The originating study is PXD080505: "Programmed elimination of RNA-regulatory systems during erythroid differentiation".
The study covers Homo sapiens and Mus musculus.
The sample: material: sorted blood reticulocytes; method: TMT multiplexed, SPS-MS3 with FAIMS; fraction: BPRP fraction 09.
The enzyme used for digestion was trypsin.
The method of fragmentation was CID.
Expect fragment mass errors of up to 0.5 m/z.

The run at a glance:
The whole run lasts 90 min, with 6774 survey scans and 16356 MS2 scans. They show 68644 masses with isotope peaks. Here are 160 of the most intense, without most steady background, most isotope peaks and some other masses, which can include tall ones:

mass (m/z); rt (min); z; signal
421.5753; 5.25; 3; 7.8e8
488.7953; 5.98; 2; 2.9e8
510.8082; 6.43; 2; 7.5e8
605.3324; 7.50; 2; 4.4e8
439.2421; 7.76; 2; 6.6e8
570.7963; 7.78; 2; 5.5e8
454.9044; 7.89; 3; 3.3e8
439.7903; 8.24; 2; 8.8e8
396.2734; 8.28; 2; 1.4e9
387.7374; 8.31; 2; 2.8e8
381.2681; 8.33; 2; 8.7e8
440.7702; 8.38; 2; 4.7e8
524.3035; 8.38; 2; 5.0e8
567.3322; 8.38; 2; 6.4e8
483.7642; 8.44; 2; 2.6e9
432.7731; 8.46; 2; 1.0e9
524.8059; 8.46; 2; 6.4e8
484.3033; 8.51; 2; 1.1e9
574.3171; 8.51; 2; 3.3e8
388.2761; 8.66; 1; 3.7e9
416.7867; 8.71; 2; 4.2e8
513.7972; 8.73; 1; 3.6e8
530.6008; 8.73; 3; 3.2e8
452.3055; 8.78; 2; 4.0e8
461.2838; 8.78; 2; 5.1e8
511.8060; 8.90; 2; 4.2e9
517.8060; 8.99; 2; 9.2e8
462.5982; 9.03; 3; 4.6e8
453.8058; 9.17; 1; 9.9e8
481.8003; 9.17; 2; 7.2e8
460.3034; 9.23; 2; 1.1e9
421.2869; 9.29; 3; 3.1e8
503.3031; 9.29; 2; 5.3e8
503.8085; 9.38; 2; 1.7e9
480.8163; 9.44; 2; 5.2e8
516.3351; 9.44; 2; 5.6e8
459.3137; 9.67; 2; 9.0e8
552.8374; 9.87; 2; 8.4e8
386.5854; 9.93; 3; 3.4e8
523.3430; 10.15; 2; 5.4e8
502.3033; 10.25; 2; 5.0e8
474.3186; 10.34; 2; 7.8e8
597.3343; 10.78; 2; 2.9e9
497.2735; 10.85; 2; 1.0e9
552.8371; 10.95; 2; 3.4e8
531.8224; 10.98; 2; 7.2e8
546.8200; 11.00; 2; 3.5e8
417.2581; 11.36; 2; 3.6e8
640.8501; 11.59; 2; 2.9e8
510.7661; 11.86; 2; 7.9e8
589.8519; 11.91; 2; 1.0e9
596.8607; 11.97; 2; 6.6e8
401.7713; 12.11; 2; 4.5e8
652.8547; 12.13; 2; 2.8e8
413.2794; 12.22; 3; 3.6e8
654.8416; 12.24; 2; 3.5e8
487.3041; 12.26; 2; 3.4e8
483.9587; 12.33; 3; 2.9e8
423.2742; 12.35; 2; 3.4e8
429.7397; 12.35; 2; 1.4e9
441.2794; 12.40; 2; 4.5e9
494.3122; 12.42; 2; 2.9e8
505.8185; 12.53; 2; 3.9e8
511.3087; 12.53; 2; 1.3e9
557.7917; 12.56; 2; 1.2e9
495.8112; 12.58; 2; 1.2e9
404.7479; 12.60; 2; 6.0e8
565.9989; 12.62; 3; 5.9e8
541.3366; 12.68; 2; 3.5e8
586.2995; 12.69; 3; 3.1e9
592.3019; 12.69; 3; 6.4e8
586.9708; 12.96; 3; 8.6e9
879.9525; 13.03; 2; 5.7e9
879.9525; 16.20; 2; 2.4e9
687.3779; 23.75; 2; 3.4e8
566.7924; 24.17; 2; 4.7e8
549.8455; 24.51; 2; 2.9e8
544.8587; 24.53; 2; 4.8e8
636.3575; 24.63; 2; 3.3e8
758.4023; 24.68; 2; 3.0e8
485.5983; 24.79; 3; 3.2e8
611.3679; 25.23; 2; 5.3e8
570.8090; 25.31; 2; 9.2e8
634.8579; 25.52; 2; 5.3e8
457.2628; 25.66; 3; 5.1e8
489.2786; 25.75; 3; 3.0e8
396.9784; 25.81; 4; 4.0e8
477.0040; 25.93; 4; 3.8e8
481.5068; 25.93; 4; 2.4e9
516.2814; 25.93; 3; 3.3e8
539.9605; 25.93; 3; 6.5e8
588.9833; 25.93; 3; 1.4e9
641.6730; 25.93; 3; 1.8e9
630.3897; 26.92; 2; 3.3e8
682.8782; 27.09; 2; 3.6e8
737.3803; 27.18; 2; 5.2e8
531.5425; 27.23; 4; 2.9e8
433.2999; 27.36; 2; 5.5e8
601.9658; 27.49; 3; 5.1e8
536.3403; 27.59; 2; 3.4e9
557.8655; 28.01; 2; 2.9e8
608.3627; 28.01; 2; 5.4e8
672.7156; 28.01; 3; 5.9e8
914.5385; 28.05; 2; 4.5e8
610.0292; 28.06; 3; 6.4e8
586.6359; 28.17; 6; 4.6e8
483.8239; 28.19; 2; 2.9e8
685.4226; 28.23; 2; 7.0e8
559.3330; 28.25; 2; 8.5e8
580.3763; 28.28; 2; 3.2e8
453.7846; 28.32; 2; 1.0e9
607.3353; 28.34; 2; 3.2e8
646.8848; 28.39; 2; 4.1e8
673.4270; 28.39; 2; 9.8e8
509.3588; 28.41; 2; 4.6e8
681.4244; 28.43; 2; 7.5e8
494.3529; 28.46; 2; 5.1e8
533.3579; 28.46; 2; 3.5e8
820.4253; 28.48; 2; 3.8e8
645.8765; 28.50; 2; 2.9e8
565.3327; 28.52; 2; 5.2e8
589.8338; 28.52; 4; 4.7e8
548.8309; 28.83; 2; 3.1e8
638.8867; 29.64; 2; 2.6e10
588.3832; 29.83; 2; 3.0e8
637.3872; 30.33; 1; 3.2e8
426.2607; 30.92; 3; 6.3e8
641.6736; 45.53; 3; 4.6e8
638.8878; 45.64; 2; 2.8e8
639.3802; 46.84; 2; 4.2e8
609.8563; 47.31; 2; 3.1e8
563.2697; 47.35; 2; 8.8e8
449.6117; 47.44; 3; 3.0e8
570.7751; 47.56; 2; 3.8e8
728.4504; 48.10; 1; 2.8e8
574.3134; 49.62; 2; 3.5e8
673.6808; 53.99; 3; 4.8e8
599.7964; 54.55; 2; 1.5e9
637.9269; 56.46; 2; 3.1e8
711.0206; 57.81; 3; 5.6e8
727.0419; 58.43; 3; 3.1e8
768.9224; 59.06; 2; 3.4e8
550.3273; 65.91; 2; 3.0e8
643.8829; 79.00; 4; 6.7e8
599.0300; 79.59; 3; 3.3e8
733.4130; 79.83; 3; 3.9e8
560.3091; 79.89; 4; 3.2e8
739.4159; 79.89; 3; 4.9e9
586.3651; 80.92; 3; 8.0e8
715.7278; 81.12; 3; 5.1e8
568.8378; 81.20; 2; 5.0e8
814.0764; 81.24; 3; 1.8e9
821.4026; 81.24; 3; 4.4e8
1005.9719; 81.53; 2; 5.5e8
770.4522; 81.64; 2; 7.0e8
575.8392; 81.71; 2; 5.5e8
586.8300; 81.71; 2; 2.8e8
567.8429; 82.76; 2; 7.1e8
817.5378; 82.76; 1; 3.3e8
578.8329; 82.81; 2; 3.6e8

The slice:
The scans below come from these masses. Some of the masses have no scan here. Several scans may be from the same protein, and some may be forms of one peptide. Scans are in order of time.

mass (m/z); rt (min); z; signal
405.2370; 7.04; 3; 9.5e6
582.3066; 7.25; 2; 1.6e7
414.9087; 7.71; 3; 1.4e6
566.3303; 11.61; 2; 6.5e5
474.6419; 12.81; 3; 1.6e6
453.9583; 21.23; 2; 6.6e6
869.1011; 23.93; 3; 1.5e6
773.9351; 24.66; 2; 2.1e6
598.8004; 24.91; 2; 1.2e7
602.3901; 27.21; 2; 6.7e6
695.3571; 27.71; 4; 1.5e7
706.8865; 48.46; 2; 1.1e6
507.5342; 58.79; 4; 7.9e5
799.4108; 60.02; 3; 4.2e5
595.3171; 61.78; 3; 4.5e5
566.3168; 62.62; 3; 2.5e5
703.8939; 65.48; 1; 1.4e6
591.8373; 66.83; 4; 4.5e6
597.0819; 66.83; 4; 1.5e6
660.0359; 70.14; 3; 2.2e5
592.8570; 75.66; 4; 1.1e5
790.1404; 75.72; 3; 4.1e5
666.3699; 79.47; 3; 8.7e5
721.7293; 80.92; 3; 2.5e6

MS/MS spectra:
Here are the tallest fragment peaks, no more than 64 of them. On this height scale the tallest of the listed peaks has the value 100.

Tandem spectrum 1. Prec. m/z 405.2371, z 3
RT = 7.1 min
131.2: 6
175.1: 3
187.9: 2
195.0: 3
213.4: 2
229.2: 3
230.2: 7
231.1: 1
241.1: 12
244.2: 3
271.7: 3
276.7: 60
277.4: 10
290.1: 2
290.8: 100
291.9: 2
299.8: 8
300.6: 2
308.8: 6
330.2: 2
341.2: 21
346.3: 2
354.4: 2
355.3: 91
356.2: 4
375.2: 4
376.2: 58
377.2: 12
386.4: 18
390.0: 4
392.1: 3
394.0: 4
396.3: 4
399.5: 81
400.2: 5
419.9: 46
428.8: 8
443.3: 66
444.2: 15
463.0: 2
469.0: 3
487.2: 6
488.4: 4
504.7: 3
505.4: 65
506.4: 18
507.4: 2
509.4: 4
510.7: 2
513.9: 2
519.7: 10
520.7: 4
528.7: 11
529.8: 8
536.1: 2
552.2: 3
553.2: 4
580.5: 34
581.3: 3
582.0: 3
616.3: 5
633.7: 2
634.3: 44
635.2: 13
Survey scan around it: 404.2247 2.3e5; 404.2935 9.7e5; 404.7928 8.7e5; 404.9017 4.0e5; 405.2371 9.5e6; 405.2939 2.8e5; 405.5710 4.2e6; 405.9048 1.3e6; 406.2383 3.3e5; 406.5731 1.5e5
Best hit: [TMT6plex]-GVGHEEK[TMT6plex] [95%]
From: T-cell-specific guanine nucleotide triphosphate-binding protein 1 (Tgtp1, Q62293)
Explained peaks:
  376.2 y1
  505.4 y2
  634.3 y3
  443.3 b3
  580.5 b4
  290.8 b4^2
  355.3 b5^2
  419.9 b6^2
  386.4 b2 or y4^2
  399.5 parent-18^3
  377.2 y1 iso1
  444.2 b3 iso1
  506.4 y2 iso1
  581.3 b4 iso1
  635.2 y3 iso1

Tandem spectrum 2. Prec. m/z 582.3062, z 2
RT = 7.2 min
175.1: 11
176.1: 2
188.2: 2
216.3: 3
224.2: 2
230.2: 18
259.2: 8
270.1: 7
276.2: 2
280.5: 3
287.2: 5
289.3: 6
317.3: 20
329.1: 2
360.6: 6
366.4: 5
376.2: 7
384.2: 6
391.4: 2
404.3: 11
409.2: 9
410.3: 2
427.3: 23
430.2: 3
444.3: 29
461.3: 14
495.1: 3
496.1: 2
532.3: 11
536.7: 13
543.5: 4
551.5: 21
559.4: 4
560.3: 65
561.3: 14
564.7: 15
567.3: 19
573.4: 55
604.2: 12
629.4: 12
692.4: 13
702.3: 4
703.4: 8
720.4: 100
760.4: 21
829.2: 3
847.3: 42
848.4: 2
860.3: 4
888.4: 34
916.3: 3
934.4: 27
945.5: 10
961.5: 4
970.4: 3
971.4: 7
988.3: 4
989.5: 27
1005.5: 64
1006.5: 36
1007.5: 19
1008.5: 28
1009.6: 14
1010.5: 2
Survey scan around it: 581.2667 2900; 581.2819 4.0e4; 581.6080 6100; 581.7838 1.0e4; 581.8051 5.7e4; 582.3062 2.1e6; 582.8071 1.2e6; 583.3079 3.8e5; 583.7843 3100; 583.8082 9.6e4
Best hit: [TMT6plex]-SSGVC[Carbamidomethyl]PATR [99%]
From: Cytosolic phospholipase A2 gamma (Pla2g4c, Q64GA5)
Explained peaks:
  175.1 y1
  276.2 y2
  444.3 y4
  604.2 y5
  703.4 y6
  760.4 y7
  847.3 y8
  317.3 b1
  404.3 b2
  461.3 b3
  560.3 b4
  720.4 b5
  888.4 b7
  989.5 b8
  259.2 y2-17
  329.1 y3-18
  427.3 y4-17
  702.3 b5-18
  971.4 b8-18
  289.3 a1
  376.2 a2
  532.3 a4
  692.4 a5
  961.5 a8
  573.4 parent-18^2
  561.3 b4 iso1
  848.4 y8 iso1

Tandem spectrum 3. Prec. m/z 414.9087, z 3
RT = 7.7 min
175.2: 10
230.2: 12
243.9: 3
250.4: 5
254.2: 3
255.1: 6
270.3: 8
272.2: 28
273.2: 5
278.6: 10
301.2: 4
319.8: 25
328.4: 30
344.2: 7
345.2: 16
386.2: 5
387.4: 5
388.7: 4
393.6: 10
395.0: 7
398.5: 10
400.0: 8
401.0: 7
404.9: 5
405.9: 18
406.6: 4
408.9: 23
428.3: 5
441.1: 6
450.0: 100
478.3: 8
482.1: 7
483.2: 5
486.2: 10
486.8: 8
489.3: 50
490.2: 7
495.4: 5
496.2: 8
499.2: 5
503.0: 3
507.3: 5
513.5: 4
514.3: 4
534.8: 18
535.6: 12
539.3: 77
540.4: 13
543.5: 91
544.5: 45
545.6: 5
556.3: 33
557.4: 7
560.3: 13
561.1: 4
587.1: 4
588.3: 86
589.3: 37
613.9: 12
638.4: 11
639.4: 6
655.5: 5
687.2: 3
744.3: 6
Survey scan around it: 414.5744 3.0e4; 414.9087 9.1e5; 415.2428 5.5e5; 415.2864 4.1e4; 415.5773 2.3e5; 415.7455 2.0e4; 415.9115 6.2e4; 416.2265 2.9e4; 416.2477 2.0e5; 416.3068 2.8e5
Best hit: [TMT6plex]-DSGVVGARPR [99%]
From: OTU domain-containing protein 5 (Otud5, Q3U2S4)
Explained peaks:
  175.2 y1
  272.2 y2
  428.3 y3
  556.3 y5
  278.6 y5^2
  655.5 y6
  328.4 y6^2
  450.0 y9^2
  345.2 b1
  489.3 b3
  588.3 b4
  744.3 b6
  486.2 b8^2
  534.8 b9^2
  254.2 y2-18
  638.4 y6-17
  560.3 a4
  490.2 b3 iso1
  557.4 y5 iso1
  589.3 b4 iso1

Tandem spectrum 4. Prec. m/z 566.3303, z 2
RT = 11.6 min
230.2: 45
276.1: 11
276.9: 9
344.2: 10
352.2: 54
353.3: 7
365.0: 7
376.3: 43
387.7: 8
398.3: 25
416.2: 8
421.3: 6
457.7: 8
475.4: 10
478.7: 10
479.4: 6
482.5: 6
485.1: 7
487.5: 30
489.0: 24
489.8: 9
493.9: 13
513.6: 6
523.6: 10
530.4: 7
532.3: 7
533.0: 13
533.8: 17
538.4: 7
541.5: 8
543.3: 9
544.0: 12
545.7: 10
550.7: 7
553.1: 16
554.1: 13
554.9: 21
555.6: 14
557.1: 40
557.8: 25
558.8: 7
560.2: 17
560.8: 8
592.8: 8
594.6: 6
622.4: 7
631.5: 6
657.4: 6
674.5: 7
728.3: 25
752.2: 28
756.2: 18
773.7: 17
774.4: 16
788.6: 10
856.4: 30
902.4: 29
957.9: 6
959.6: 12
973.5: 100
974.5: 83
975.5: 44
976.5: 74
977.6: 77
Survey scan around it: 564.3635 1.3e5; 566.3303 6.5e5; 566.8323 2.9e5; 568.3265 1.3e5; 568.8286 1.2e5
Best hit: unidentified

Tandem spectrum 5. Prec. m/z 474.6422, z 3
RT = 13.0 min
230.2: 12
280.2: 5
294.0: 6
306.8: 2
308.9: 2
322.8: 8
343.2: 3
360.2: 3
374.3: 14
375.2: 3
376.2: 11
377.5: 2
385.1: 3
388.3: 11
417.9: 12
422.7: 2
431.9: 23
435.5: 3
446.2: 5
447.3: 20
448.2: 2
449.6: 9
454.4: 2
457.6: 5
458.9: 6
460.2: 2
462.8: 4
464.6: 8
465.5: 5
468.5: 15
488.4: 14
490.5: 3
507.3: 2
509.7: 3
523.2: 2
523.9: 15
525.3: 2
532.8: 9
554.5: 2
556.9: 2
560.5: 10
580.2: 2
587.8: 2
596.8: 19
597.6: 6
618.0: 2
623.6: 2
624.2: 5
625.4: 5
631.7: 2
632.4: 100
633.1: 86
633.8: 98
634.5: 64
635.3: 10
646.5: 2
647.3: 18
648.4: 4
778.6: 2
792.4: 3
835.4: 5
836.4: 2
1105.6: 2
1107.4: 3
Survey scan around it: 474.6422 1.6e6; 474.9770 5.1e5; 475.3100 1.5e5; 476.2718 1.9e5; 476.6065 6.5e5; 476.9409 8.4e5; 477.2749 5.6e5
Best hit: [TMT6plex]-K[TMT6plex]GMSLAK[TMT6plex] [99%]
From: Guanine nucleotide exchange factor for Rab-3A (Rab3il1, Q8VDV3)
Explained peaks:
  376.2 y1
  447.3 y2
  560.5 y3
  647.3 y4
  778.6 y5
  835.4 y6
  322.8 b2^2
  388.3 b3^2
  431.9 b4^2
  488.4 b5^2
  523.9 b6^2
  448.2 y2 iso1
  648.4 y4 iso1
  836.4 y6 iso1

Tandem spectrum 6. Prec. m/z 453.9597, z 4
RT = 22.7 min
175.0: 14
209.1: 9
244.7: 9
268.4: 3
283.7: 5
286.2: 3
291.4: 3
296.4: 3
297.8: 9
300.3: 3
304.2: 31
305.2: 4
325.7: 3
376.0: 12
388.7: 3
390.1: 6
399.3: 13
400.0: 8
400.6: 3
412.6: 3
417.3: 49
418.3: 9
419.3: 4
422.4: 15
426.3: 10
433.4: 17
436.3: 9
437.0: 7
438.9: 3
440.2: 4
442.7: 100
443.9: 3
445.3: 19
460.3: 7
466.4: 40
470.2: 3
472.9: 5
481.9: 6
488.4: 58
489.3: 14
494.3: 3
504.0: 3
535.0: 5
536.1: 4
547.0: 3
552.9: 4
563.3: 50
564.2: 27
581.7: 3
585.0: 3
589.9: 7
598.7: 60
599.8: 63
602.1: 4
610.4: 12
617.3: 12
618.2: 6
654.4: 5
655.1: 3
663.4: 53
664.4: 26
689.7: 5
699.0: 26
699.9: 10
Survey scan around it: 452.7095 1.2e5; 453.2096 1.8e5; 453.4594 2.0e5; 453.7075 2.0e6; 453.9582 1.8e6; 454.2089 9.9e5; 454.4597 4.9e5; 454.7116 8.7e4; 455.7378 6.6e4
Best hit: unknown

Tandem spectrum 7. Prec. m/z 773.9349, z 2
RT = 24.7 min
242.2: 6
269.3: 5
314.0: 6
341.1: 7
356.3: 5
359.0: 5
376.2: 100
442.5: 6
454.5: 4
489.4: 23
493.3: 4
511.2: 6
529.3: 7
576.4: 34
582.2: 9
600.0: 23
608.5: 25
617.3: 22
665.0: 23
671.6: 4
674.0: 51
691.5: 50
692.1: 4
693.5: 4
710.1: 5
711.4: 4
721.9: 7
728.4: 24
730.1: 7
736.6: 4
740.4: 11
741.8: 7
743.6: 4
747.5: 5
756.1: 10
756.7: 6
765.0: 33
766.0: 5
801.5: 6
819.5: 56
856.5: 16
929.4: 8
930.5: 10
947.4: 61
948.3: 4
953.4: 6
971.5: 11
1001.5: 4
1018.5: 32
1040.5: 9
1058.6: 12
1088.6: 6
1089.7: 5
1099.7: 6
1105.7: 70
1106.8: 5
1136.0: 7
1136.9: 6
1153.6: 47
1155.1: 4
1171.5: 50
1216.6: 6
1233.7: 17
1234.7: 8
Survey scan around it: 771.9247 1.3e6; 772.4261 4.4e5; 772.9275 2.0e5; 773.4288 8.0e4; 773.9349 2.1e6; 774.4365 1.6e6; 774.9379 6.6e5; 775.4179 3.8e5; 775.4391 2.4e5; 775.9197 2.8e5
Best hit: SIIQSAQQDSIK[TMT6plex] [99%]
From: Stalled ribosome sensor GCN1 (Gcn1, E9PVA8)
Explained peaks:
  376.2 y1
  489.4 y2
  576.4 y3
  691.5 y4
  819.5 y5
  947.4 y6
  1018.5 y7
  1105.7 y8
  1233.7 y9
  617.3 y9^2
  674.0 y10^2
  529.3 b5
  728.4 b7
  856.5 b8
  971.5 b9
  1058.6 b10
  1171.5 b11
  801.5 y5-18
  930.5 y6-17
  1001.5 y7-17
  1088.6 y8-17
  1216.6 y9-17
  608.5 y9-18^2
  665.0 y10-18^2
  511.2 b5-18
  582.2 b6-18
  711.4 b7-17
  953.4 b9-18
  1040.5 b10-18
  1153.6 b11-18
  765.0 parent-18^2
  948.3 y6 iso1
  1089.7 y8-17 iso1
  1106.8 y8 iso1
  1234.7 y9 iso1

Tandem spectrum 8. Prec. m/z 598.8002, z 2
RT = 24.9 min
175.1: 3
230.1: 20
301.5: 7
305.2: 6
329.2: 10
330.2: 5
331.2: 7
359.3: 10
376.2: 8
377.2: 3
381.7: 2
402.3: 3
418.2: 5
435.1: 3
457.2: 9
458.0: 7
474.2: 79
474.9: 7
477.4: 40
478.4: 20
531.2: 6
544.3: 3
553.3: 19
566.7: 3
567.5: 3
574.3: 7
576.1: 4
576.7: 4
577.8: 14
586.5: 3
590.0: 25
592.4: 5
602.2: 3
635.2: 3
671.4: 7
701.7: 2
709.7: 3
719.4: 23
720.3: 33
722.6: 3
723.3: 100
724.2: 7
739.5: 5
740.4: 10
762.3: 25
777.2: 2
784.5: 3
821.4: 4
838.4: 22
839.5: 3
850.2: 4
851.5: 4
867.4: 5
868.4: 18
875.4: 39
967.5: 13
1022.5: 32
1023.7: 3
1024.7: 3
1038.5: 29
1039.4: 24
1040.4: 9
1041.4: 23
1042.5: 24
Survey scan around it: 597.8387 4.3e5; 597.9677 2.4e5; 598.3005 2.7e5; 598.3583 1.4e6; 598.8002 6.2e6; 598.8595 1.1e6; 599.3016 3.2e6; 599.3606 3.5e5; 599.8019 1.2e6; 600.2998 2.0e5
Best hit: [TMT6plex]-EDGAC[Carbamidomethyl]LFR [99%]
From: OTU domain-containing protein 5 (Otud5, Q3U2S4)
Explained peaks:
  175.1 y1
  435.1 y3
  723.3 y6
  838.4 y7
  359.3 b1
  474.2 b2
  531.2 b3
  602.2 b4
  762.3 b5
  875.4 b6
  1022.5 b7
  305.2 y2-17
  418.2 y3-17
  821.4 y7-17
  457.2 b2-17
  331.2 a1
  574.3 a4
  590.0 parent-18^2
  724.2 y6 iso1
  839.5 y7 iso1

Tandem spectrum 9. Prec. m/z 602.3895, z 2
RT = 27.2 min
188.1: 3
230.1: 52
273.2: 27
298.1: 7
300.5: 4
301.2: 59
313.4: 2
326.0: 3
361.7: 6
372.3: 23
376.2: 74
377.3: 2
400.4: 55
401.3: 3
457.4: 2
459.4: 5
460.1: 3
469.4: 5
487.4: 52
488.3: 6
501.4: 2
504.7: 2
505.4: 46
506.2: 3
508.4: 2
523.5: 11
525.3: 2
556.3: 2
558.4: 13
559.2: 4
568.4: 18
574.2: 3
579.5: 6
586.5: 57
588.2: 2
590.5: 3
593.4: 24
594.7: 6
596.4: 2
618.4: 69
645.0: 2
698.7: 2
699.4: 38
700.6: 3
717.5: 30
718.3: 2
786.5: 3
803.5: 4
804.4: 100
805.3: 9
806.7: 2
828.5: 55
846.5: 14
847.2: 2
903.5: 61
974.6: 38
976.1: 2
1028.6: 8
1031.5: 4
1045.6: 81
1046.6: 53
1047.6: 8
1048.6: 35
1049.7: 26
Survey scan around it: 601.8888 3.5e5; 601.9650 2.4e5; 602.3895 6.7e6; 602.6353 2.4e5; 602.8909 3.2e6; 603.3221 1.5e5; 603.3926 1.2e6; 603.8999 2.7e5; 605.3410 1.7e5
Best hit: [TMT6plex]-AVSVIEK[TMT6plex] [95%]
From: T-cell-specific guanine nucleotide triphosphate-binding protein 1 (Tgtp1, Q62293) (or a close relative)
Explained peaks:
  376.2 y1
  505.4 y2
  618.4 y3
  717.5 y4
  804.4 y5
  903.5 y6
  301.2 b1
  400.4 b2
  487.4 b3
  586.5 b4
  699.4 b5
  828.5 b6
  786.5 y5-18
  469.4 b3-18
  568.4 b4-18
  273.2 a1
  372.3 a2
  459.4 a3
  558.4 a4
  593.4 parent-18^2
  377.3 y1 iso1
  401.3 b2 iso1
  506.2 y2 iso1
  700.6 b5 iso1
  718.3 y4 iso1
  805.3 y5 iso1

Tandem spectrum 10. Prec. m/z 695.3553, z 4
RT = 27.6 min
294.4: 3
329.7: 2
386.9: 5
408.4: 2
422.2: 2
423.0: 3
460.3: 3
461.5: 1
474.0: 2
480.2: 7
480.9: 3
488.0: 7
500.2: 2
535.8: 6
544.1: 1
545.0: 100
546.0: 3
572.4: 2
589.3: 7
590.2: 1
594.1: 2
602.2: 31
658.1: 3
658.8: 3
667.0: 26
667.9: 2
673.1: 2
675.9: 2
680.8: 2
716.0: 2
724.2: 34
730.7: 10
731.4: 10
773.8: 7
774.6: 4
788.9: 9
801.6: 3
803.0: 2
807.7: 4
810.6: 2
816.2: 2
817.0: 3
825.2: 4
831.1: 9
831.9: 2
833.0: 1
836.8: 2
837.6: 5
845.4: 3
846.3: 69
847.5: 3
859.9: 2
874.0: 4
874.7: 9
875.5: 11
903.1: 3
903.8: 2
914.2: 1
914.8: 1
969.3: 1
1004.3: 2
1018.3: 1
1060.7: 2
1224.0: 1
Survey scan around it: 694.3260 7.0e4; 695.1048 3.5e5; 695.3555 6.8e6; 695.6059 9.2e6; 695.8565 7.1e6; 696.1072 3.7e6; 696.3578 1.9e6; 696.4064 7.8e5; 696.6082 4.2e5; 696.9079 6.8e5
Best hit: [TMT6plex]-K[TMT6plex]ANAMLDEDEDERVDETALR [99%]
From: Ubiquitin-associated domain-containing protein 1 (Ubac1, Q8VDI7)
Explained peaks:
  460.3 y4
  589.3 y5
  667.0 y11^2
  724.2 y12^2
  903.1 y15^2
  1004.3 y17^2
  731.4 y19^3
  294.4 b1^2
  386.9 b3^2
  488.0 b5^2
  730.7 b15^3
  831.1 b18^3
  602.2 y10^2 or b7^2
  846.3 b11^2 or y14^2
  461.5 y4 iso1
  590.2 y5 iso1

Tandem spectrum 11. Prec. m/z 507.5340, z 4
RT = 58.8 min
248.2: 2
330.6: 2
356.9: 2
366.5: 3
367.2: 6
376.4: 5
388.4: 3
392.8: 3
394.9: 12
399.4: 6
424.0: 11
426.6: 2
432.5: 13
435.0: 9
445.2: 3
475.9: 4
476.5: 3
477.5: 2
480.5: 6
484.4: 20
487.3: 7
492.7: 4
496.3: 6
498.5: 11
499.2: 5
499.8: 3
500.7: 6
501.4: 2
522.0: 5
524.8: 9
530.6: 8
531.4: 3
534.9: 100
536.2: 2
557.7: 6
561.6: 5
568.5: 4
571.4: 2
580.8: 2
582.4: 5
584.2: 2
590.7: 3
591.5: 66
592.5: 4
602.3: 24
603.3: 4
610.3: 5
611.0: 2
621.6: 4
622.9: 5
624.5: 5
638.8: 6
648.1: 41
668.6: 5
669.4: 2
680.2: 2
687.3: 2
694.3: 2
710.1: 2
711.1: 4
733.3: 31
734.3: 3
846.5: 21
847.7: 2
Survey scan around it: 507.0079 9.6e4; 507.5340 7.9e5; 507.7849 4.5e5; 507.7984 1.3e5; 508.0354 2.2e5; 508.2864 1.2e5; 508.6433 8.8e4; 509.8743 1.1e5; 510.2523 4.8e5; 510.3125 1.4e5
Best hit: [TMT6plex]-ENEMLITVAHFHK[TMT6plex] [99%]
From: Ubiquitin carboxyl-terminal hydrolase 7 (Usp7, Q6A4J8)
Explained peaks:
  376.4 y1
  435.0 y5^2
  484.4 y6^2
  534.9 y7^2
  591.5 y8^2
  394.9 y8^3
  648.1 y9^2
  432.5 y9^3
  602.3 b3
  733.3 b4
  846.5 b5
  424.0 b5^2
  530.6 b7^2
  603.3 b3 iso1
  734.3 b4 iso1

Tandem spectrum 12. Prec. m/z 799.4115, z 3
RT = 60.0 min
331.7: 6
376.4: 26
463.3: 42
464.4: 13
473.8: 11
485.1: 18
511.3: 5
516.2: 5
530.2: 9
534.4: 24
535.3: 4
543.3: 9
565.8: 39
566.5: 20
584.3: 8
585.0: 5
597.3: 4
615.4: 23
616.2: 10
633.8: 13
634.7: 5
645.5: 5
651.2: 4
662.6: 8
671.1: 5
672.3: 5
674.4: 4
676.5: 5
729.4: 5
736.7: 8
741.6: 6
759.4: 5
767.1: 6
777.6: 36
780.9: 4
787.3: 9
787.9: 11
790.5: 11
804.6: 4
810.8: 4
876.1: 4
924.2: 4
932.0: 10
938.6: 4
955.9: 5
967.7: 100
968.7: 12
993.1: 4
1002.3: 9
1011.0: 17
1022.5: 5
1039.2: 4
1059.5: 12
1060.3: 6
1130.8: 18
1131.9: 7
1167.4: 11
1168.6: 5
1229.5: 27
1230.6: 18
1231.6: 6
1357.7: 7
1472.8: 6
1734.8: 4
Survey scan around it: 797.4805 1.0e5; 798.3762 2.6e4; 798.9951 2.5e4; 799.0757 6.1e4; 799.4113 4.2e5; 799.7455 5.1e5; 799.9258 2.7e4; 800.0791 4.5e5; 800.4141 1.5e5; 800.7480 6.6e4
Best hit: [TMT6plex]-EALENC[Carbamidomethyl]IAVQDFDQASK[TMT6plex] [99%]
From: Non-SMC condensin I complex, subunit G (Ncapg, E9PWG6)
Explained peaks:
  376.4 y1
  463.3 y2
  534.4 y3
  662.6 y4
  331.7 y4^2
  777.6 y5
  1167.4 y8
  584.3 y8^2
  633.8 y9^2
  543.3 b3
  672.3 b4
  473.8 b6^2
  1059.5 b7
  530.2 b7^2
  1130.8 b8
  565.8 b8^2
  1229.5 b9
  615.4 b9^2
  1357.7 b10
  1472.8 b11
  736.7 b11^2
  1734.8 b13
  932.0 b14^2
  967.7 b15^2
  645.5 y4-17
  759.4 y5-18
  1022.5 y7-17
  464.4 y2 iso1
  535.3 y3 iso1
  1060.3 b7 iso1
  1131.9 b8 iso1
  1168.6 y8 iso1
  1230.6 b9 iso1

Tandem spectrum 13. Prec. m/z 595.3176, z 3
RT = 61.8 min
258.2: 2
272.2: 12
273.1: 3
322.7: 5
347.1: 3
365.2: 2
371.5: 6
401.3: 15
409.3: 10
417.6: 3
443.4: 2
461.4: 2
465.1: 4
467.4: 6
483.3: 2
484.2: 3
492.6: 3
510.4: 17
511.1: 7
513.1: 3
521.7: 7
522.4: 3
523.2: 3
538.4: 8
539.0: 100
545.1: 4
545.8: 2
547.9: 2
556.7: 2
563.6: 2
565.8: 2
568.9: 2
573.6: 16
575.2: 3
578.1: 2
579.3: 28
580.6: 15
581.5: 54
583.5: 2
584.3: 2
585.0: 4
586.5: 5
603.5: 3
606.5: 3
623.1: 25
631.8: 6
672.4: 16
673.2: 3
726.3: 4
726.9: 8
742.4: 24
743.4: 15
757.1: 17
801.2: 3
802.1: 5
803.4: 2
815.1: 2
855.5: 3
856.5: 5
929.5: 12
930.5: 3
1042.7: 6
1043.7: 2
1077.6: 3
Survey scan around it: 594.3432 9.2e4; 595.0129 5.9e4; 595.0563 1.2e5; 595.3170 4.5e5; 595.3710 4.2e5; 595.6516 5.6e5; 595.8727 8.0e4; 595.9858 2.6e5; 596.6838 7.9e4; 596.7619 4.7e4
Best hit: [TMT6plex]-MPDVEQLYGLHPR [99%]
From: F-box only protein 38 (Fbxo38, Q8BMI0)
Explained peaks:
  272.2 y2
  409.3 y3
  522.4 y4
  579.3 y5
  742.4 y6
  855.5 y7
  606.5 y10^2
  672.4 b4
  401.3 b5^2
  929.5 b6
  1042.7 b7
  603.5 b8^2
  757.1 b11^2
  623.1 b9-18^2
  673.2 b4 iso1
  743.4 y6 iso1
  930.5 b6 iso1
  1043.7 b7 iso1

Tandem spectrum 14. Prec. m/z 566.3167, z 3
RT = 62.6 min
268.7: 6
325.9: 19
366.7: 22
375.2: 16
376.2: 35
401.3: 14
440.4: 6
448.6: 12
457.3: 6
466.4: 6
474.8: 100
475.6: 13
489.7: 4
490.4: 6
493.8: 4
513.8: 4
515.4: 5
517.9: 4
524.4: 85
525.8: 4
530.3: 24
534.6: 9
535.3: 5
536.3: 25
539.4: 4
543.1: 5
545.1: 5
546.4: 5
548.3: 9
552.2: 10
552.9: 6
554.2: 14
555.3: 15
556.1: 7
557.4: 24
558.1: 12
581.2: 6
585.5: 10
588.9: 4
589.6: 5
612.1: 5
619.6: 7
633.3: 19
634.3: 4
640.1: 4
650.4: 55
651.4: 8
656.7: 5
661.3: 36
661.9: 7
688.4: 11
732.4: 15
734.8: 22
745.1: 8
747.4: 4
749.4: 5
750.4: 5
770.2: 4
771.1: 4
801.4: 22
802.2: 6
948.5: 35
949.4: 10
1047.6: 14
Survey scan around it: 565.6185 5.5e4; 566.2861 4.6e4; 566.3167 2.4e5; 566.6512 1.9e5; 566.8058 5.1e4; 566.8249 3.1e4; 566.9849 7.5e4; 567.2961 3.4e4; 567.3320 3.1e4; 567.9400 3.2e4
Best hit: [TMT6plex]-TVEELFVNC[Carbamidomethyl]K[TMT6plex] [99%]
From: Activating signal cointegrator 1 complex subunit 3 (Ascc3, E9PZJ8)
Explained peaks:
  376.2 y1
  536.3 y2
  268.7 y2^2
  650.4 y3
  325.9 y3^2
  749.4 y4
  375.2 y4^2
  448.6 y5^2
  688.4 b4
  801.4 b5
  401.3 b5^2
  948.5 b6
  474.8 b6^2
  1047.6 b7
  524.4 b7^2
  661.3 b9^2
  633.3 y3-17
  732.4 y4-17
  651.4 y3 iso1
  802.2 b5 iso1
  949.4 b6 iso1

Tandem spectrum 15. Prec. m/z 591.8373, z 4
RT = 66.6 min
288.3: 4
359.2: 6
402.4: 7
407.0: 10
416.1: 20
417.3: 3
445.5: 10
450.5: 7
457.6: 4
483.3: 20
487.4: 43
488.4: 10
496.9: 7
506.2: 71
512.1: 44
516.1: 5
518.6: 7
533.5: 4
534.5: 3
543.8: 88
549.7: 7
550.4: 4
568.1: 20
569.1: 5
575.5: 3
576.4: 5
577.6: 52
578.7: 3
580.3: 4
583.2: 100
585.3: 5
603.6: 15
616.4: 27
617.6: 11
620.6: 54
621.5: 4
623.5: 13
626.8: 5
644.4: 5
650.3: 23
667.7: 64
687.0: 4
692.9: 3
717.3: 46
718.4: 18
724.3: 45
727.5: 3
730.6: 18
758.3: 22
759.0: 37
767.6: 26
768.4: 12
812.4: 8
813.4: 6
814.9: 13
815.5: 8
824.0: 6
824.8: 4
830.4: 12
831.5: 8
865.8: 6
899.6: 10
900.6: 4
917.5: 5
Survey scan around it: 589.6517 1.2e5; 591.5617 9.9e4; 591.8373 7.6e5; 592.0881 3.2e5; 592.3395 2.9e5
Best hit: [TMT6plex]-ILEAHQNVAQLSLTEAQLR as its M+1 isotope [99%]
From: Fermitin family homolog 3 (Fermt3, Q8K1B8)
Explained peaks:
  288.3 y2
  416.1 y3
  487.4 y4
  616.4 y5
  717.3 y6
  830.4 y7
  917.5 y8
  585.3 b3
  568.1 b8^2
  603.6 b9^2
  667.7 b10^2
  724.3 b11^2
  767.6 b12^2
  824.0 b13^2
  812.4 y7-18
  758.3 b12-18^2
  814.9 b13-18^2
  488.4 y4 iso1
  718.4 y6 iso1
  831.5 y7 iso1

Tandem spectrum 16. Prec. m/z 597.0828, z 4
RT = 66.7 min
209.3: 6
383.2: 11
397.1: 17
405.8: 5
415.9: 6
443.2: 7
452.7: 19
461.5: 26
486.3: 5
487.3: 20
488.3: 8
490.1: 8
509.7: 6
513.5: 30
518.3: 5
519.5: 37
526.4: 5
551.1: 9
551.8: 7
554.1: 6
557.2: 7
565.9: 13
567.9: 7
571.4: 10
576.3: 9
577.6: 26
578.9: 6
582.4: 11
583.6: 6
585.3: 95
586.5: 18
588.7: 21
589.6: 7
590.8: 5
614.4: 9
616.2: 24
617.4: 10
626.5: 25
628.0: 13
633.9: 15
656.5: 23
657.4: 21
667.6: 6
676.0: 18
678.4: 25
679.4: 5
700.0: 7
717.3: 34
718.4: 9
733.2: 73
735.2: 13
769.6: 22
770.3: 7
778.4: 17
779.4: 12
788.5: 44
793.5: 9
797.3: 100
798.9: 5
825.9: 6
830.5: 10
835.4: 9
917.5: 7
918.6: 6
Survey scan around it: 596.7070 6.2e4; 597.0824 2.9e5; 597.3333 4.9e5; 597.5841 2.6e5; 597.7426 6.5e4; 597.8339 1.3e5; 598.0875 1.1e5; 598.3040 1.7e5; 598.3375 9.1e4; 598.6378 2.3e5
Best hit: not identified

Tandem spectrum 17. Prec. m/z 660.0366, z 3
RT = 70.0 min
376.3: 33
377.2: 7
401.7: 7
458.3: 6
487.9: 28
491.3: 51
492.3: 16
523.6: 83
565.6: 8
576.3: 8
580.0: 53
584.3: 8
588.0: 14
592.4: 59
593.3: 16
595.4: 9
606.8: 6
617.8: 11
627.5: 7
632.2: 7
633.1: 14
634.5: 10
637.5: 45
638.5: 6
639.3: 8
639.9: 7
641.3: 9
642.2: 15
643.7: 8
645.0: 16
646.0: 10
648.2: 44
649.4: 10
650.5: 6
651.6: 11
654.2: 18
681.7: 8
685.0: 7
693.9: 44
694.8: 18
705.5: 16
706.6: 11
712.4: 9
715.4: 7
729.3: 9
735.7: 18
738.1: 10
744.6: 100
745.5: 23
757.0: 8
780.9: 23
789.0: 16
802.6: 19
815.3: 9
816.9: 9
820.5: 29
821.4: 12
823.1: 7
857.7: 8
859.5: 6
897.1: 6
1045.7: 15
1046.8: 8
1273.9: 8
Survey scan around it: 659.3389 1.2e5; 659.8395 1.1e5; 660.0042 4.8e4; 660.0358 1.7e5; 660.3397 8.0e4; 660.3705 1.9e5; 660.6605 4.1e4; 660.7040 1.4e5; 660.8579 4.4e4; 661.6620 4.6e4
Best hit: [TMT6plex]-GALLQM[Oxidation]DAIDLTDK[TMT6plex] [99%]
From: Apoptosis-associated speck-like protein containing a CARD (Pycard, Q9EPB4)
Explained peaks:
  376.3 y1
  491.3 y2
  592.4 y3
  705.5 y4
  820.5 y5
  584.3 b4
  712.4 b5
  859.5 b6
  487.9 b7^2
  1045.7 b8
  523.6 b8^2
  580.0 b9^2
  637.5 b10^2
  693.9 b11^2
  744.6 b12^2
  685.0 b11-18^2
  735.7 b12-18^2
  654.2 parent-18^3
  377.2 y1 iso1
  492.3 y2 iso1
  593.3 y3 iso1
  821.4 y5 iso1
  1046.8 b8 iso1

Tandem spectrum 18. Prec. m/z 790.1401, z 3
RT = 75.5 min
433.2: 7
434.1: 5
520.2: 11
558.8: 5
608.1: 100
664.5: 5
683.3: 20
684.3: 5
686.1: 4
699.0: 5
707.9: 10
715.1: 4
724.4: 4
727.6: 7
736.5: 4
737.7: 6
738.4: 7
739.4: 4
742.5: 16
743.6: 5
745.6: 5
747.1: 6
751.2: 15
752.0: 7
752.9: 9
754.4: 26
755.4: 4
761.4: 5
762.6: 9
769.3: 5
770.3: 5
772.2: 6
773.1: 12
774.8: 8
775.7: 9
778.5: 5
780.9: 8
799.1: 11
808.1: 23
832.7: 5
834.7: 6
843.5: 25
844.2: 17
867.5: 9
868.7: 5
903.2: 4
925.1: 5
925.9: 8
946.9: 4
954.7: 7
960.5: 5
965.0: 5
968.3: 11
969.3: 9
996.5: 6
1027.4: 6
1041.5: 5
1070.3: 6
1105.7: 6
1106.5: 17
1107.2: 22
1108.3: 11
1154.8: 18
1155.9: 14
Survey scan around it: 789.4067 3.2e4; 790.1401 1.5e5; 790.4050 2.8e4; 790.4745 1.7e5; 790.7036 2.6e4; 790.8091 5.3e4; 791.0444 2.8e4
Best hit: [TMT6plex]-ALNTK[TMT6plex]LDLSSLAYSGK[TMT6plex] [99%]
From: Frataxin, mitochondrial (Fxn, O35943)
Explained peaks:
  433.2 y2
  520.2 y3
  683.3 y4
  754.4 y5
  867.5 y6
  1041.5 y8
  1154.8 y9
  608.1 b7^2
  664.5 b8^2
  707.9 b9^2
  808.1 b11^2
  843.5 b12^2
  925.1 b13^2
  736.5 y5-18
  742.5 b10-18^2
  799.1 b11-18^2
  684.3 y4 iso1
  755.4 y5 iso1
  868.7 y6 iso1
  1155.9 y9 iso1

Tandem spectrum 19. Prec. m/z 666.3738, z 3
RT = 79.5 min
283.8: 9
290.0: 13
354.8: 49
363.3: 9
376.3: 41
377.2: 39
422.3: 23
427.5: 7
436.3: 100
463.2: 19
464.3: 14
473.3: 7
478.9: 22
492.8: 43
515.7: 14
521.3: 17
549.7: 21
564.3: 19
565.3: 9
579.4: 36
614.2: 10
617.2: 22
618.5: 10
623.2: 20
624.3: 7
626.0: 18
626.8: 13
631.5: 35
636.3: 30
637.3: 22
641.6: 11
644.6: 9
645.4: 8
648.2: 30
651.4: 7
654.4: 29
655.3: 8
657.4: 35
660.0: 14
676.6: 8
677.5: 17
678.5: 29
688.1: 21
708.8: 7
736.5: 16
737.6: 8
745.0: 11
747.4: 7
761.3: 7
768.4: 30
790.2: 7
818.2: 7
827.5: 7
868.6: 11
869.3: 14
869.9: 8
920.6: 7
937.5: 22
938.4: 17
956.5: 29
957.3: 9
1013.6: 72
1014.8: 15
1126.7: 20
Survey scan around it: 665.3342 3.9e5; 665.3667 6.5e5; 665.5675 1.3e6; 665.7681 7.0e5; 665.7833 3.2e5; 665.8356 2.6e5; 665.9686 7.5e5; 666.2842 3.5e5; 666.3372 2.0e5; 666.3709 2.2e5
Best hit: [TMT6plex]-IVHEYIGGYIFLSTR [99%]
From: Fermitin family homolog 3 (Fermt3, Q8K1B8) (or a close relative)
Explained peaks:
  363.3 y3
  623.2 y5
  736.5 y6
  956.5 y8
  478.9 y8^2
  1013.6 y9
  1126.7 y10
  564.3 y10^2
  645.4 y11^2
  579.4 b3
  354.8 b4^2
  436.3 b5^2
  492.8 b6^2
  521.3 b7^2
  549.7 b8^2
  631.5 b9^2
  688.1 b10^2
  761.3 b11^2
  818.2 b12^2
  624.3 y5 iso1
  737.6 y6 iso1
  957.3 y8 iso1
  1014.8 y9 iso1

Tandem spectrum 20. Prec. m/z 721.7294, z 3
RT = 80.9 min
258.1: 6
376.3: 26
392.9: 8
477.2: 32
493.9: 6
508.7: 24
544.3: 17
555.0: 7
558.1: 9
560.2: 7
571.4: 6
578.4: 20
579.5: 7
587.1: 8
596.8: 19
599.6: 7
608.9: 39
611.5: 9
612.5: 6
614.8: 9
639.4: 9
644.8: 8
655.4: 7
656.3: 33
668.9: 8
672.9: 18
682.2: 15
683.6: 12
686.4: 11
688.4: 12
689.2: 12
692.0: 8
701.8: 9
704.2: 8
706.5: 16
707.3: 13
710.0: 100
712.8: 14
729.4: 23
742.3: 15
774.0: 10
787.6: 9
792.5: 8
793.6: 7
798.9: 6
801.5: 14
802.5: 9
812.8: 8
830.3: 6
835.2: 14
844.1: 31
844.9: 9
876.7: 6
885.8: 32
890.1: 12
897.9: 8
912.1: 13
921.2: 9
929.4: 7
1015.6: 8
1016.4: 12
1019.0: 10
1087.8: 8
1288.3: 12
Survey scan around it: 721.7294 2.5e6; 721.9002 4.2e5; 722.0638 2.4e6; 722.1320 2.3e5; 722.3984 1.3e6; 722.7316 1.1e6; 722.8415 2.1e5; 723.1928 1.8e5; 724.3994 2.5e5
Best hit: [TMT6plex]-DMGLQELAEQLQTTK[TMT6plex] [99%]
From: Apoptosis-associated speck-like protein containing a CARD (Pycard, Q9EPB4)
Explained peaks:
  376.3 y1
  477.2 y2
  578.4 y3
  706.5 y4
  1016.4 b7
  508.7 b7^2
  544.3 b8^2
  608.9 b9^2
  672.9 b10^2
  729.4 b11^2
  844.1 b13^2
  688.4 y4-18
  801.5 y5-18
  686.4 y10-18^2
  835.2 b13-18^2
  579.5 y3 iso1

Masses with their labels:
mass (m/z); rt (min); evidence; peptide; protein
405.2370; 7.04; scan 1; [TMT6plex]-GVGHEEK[TMT6plex]; Tgtp1
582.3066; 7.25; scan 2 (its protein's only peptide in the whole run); [TMT6plex]-SSGVC[Carbamidomethyl]PATR; Pla2g4c (rests on one peptide)
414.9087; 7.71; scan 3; [TMT6plex]-DSGVVGARPR; Otud5
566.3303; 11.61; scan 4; unknown; -
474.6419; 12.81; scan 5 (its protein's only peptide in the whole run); [TMT6plex]-K[TMT6plex]GMSLAK[TMT6plex]; Rab3il1 (rests on one peptide)
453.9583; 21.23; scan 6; unknown; -
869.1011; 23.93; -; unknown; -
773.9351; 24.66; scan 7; SIIQSAQQDSIK[TMT6plex]; Gcn1
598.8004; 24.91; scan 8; [TMT6plex]-EDGAC[Carbamidomethyl]LFR; Otud5
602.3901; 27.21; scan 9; [TMT6plex]-AVSVIEK[TMT6plex]; Tgtp1 (or a close relative)
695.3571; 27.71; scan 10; [TMT6plex]-K[TMT6plex]ANAMLDEDEDERVDETALR; Ubac1
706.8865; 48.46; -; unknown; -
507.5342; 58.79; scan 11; [TMT6plex]-ENEMLITVAHFHK[TMT6plex]; Usp7
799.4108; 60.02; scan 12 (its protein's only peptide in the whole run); [TMT6plex]-EALENC[Carbamidomethyl]IAVQDFDQASK[TMT6plex]; Ncapg (rests on one peptide)
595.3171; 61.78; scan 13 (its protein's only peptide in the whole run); [TMT6plex]-MPDVEQLYGLHPR; Fbxo38 (rests on one peptide)
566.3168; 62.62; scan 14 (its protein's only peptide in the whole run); [TMT6plex]-TVEELFVNC[Carbamidomethyl]K[TMT6plex]; Ascc3 (rests on one peptide)
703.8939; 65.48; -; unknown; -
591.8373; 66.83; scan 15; [TMT6plex]-ILEAHQNVAQLSLTEAQLR as its M+1 isotope; Fermt3
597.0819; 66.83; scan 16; unknown; -
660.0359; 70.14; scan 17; [TMT6plex]-GALLQM[Oxidation]DAIDLTDK[TMT6plex]; Pycard
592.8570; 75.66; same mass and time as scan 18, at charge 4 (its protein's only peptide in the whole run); [TMT6plex]-ALNTK[TMT6plex]LDLSSLAYSGK[TMT6plex]; Fxn (rests on one peptide)
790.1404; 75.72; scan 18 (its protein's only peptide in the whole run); [TMT6plex]-ALNTK[TMT6plex]LDLSSLAYSGK[TMT6plex]; Fxn (rests on one peptide)
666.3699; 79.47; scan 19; [TMT6plex]-IVHEYIGGYIFLSTR; Fermt3 (or a close relative)
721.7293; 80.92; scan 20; [TMT6plex]-DMGLQELAEQLQTTK[TMT6plex]; Pycard

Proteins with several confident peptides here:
- Scans 1 and 9: 2 peptides of T-cell-specific guanine nucleotide triphosphate-binding protein 1 (Tgtp1, Q62293). These scans cover residues 41-47 and 78-84 of its 415 residues. 1 of the peptides could also come from a close relative.
- Scans 3 and 8: 2 peptides of OTU domain-containing protein 5 (Otud5, Q3U2S4). These scans cover residues 53-62 and 220-227 of its 566 residues.
- Scans 15 and 19: 2 peptides of Fermitin family homolog 3 (Fermt3, Q8K1B8). These scans cover residues 522-540 and 628-642 of its 665 residues. 1 of the peptides could also come from a close relative.
- Scans 17 and 20: 2 peptides of Apoptosis-associated speck-like protein containing a CARD (Pycard, Q9EPB4). These scans cover residues 42-55 and 75-89 of its 193 residues.